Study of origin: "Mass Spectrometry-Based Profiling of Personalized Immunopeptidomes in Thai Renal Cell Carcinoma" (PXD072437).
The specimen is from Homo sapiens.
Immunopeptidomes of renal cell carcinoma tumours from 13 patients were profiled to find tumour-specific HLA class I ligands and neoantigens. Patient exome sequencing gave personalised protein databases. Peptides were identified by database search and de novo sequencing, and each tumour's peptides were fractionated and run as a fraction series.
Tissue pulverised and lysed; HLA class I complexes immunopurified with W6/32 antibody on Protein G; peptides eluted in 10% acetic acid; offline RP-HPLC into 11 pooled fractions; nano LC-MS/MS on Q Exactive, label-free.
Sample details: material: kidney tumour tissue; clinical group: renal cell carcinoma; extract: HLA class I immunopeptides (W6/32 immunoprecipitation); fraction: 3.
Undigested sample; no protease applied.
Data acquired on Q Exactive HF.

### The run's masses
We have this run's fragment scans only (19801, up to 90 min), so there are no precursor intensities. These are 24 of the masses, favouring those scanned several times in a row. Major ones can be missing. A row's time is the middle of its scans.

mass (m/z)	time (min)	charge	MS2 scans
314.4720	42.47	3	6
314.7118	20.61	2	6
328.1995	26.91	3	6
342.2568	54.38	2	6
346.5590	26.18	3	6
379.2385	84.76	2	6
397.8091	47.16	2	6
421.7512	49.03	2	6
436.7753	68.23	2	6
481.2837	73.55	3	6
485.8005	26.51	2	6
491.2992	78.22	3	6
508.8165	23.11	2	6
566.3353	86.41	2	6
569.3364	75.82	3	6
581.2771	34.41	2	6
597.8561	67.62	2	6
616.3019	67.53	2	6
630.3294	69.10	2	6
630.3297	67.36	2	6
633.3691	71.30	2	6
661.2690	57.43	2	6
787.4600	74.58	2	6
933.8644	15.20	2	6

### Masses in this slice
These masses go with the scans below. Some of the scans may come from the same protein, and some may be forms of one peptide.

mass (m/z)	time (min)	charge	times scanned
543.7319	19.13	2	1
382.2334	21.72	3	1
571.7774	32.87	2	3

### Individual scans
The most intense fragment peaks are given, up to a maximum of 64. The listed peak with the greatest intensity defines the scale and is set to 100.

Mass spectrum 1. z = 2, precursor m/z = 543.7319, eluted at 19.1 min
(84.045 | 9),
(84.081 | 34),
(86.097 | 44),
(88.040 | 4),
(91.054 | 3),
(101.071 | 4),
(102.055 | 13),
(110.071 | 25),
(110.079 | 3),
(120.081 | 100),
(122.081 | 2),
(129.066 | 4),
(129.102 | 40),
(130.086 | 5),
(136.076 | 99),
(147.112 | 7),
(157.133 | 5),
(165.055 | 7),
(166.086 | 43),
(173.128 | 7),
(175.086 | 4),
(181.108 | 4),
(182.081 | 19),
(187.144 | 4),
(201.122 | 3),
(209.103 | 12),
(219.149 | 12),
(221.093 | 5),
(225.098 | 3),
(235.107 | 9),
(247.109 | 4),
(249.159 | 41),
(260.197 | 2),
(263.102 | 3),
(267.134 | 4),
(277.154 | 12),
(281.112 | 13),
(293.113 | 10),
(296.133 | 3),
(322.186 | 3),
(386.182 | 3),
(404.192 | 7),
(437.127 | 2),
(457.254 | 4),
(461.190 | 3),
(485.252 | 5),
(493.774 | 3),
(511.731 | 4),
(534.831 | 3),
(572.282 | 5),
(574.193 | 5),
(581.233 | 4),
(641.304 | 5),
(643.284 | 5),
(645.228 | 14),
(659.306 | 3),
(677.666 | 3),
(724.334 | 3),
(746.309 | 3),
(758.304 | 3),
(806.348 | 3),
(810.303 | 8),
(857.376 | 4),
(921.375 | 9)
Top candidate: YLAHSSM[Oxidation]DF (99%)
Protein: Probable ATP-dependent RNA helicase DDX41 (DDX41, Q9UJV9)
Marked peaks:
immonium F 120.081
immonium Y 136.076
immonium L/I 86.097
y1 166.086
a2 249.159
immonium H 110.071
y2 281.112
b2 277.154
internal-AH 209.103
b8 921.375
y7 810.303
b4 485.252
b6-H2O 641.304
b5 572.282
a4 457.254
b8-CH4SO 857.376
precursor-CH4SO++ 511.731
internal-AH-CO 181.108
immonium D 88.040
internal-AHS 296.133
y2-H2O 263.102
internal-HS 225.098
y7-CH4SO 746.309
internal-LAH 322.186
b7 806.348
b6 659.306
b8++ 461.190
internal-SSM[Oxidation]D 437.127

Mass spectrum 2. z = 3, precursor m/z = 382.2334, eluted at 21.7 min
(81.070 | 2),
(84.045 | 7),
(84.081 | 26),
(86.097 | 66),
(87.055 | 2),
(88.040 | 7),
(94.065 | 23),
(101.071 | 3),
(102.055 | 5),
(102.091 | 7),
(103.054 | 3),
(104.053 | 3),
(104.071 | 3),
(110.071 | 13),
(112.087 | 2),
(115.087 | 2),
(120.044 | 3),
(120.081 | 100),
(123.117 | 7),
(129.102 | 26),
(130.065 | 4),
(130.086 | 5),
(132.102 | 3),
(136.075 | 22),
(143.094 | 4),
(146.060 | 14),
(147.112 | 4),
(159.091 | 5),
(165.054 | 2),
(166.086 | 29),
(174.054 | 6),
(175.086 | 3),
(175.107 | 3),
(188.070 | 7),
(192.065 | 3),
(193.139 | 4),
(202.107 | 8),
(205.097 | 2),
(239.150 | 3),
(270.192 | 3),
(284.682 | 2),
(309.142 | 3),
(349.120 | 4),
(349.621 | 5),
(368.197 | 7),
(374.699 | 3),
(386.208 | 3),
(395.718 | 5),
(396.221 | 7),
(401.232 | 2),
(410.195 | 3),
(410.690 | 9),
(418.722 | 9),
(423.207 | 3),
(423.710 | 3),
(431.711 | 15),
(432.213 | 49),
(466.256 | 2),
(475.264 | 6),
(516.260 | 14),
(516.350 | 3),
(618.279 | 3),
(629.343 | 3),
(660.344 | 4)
Top candidate: RLMDLLQKK (98%)
Protein: Probable ATP-dependent RNA helicase DDX41 (DDX41, Q9UJV9)
Marked peaks:
immonium L/I 86.097
y1-H2O 129.102
immonium K-NH3 84.081
b4 516.260
immonium Q-NH3 84.045
immonium D 88.040
y1-NH3 130.086
y1 147.112
b5 629.343
b2 270.192
y4 516.350
immonium Q 101.071
immonium M 104.053
immonium R-NH3 112.087
b3 401.232

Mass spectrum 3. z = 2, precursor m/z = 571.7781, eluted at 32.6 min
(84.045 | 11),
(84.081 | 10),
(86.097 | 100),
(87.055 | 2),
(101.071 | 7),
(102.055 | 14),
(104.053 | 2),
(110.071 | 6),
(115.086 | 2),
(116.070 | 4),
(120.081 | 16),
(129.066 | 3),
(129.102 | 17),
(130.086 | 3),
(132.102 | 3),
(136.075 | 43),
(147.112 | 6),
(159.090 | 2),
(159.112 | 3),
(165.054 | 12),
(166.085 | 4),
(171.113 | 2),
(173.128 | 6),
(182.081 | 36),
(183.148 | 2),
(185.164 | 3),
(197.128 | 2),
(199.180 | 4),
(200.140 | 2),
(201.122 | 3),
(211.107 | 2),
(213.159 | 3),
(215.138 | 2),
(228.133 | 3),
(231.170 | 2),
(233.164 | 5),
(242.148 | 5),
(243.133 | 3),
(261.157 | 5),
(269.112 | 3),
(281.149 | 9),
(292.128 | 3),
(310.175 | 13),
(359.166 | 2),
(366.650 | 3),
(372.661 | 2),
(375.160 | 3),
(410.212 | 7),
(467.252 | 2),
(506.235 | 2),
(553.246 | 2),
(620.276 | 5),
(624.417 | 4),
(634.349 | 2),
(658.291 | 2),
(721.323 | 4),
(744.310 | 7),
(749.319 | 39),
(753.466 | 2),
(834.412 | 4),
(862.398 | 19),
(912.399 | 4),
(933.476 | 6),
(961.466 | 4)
Top candidate: RSDFNEIVY (90%)
Protein: Transmembrane protein 117 (TMEM117, Q9H0C3)
Marked peaks:
immonium L/I 86.097
immonium Y 136.075
b6 749.319
y1 182.081
b7 862.398
immonium F 120.081
immonium E 102.055
immonium E-H2O 84.045
y2 281.149
a8 933.476
b5 620.276
a6 721.323
a7 834.412
b8 961.466
internal-EI 243.133
b6-NH3++ 366.650
internal-IV-CO 185.164
internal-IV 213.159
b6++ 375.160
immonium N 87.055
b4 506.235
internal-EI-CO 215.138
b3 359.166

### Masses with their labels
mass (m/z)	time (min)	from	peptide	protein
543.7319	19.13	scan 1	YLAHSSM[Oxidation]DF	DDX41
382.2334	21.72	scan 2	RLMDLLQKK	DDX41
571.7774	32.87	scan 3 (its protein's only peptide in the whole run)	RSDFNEIVY	TMEM117 (rests on one peptide)

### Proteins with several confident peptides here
- Scans 1 and 2: 2 peptides of Probable ATP-dependent RNA helicase DDX41 (DDX41, Q9UJV9). These scans cover residues 323-331 and 614-622 of its 622 residues.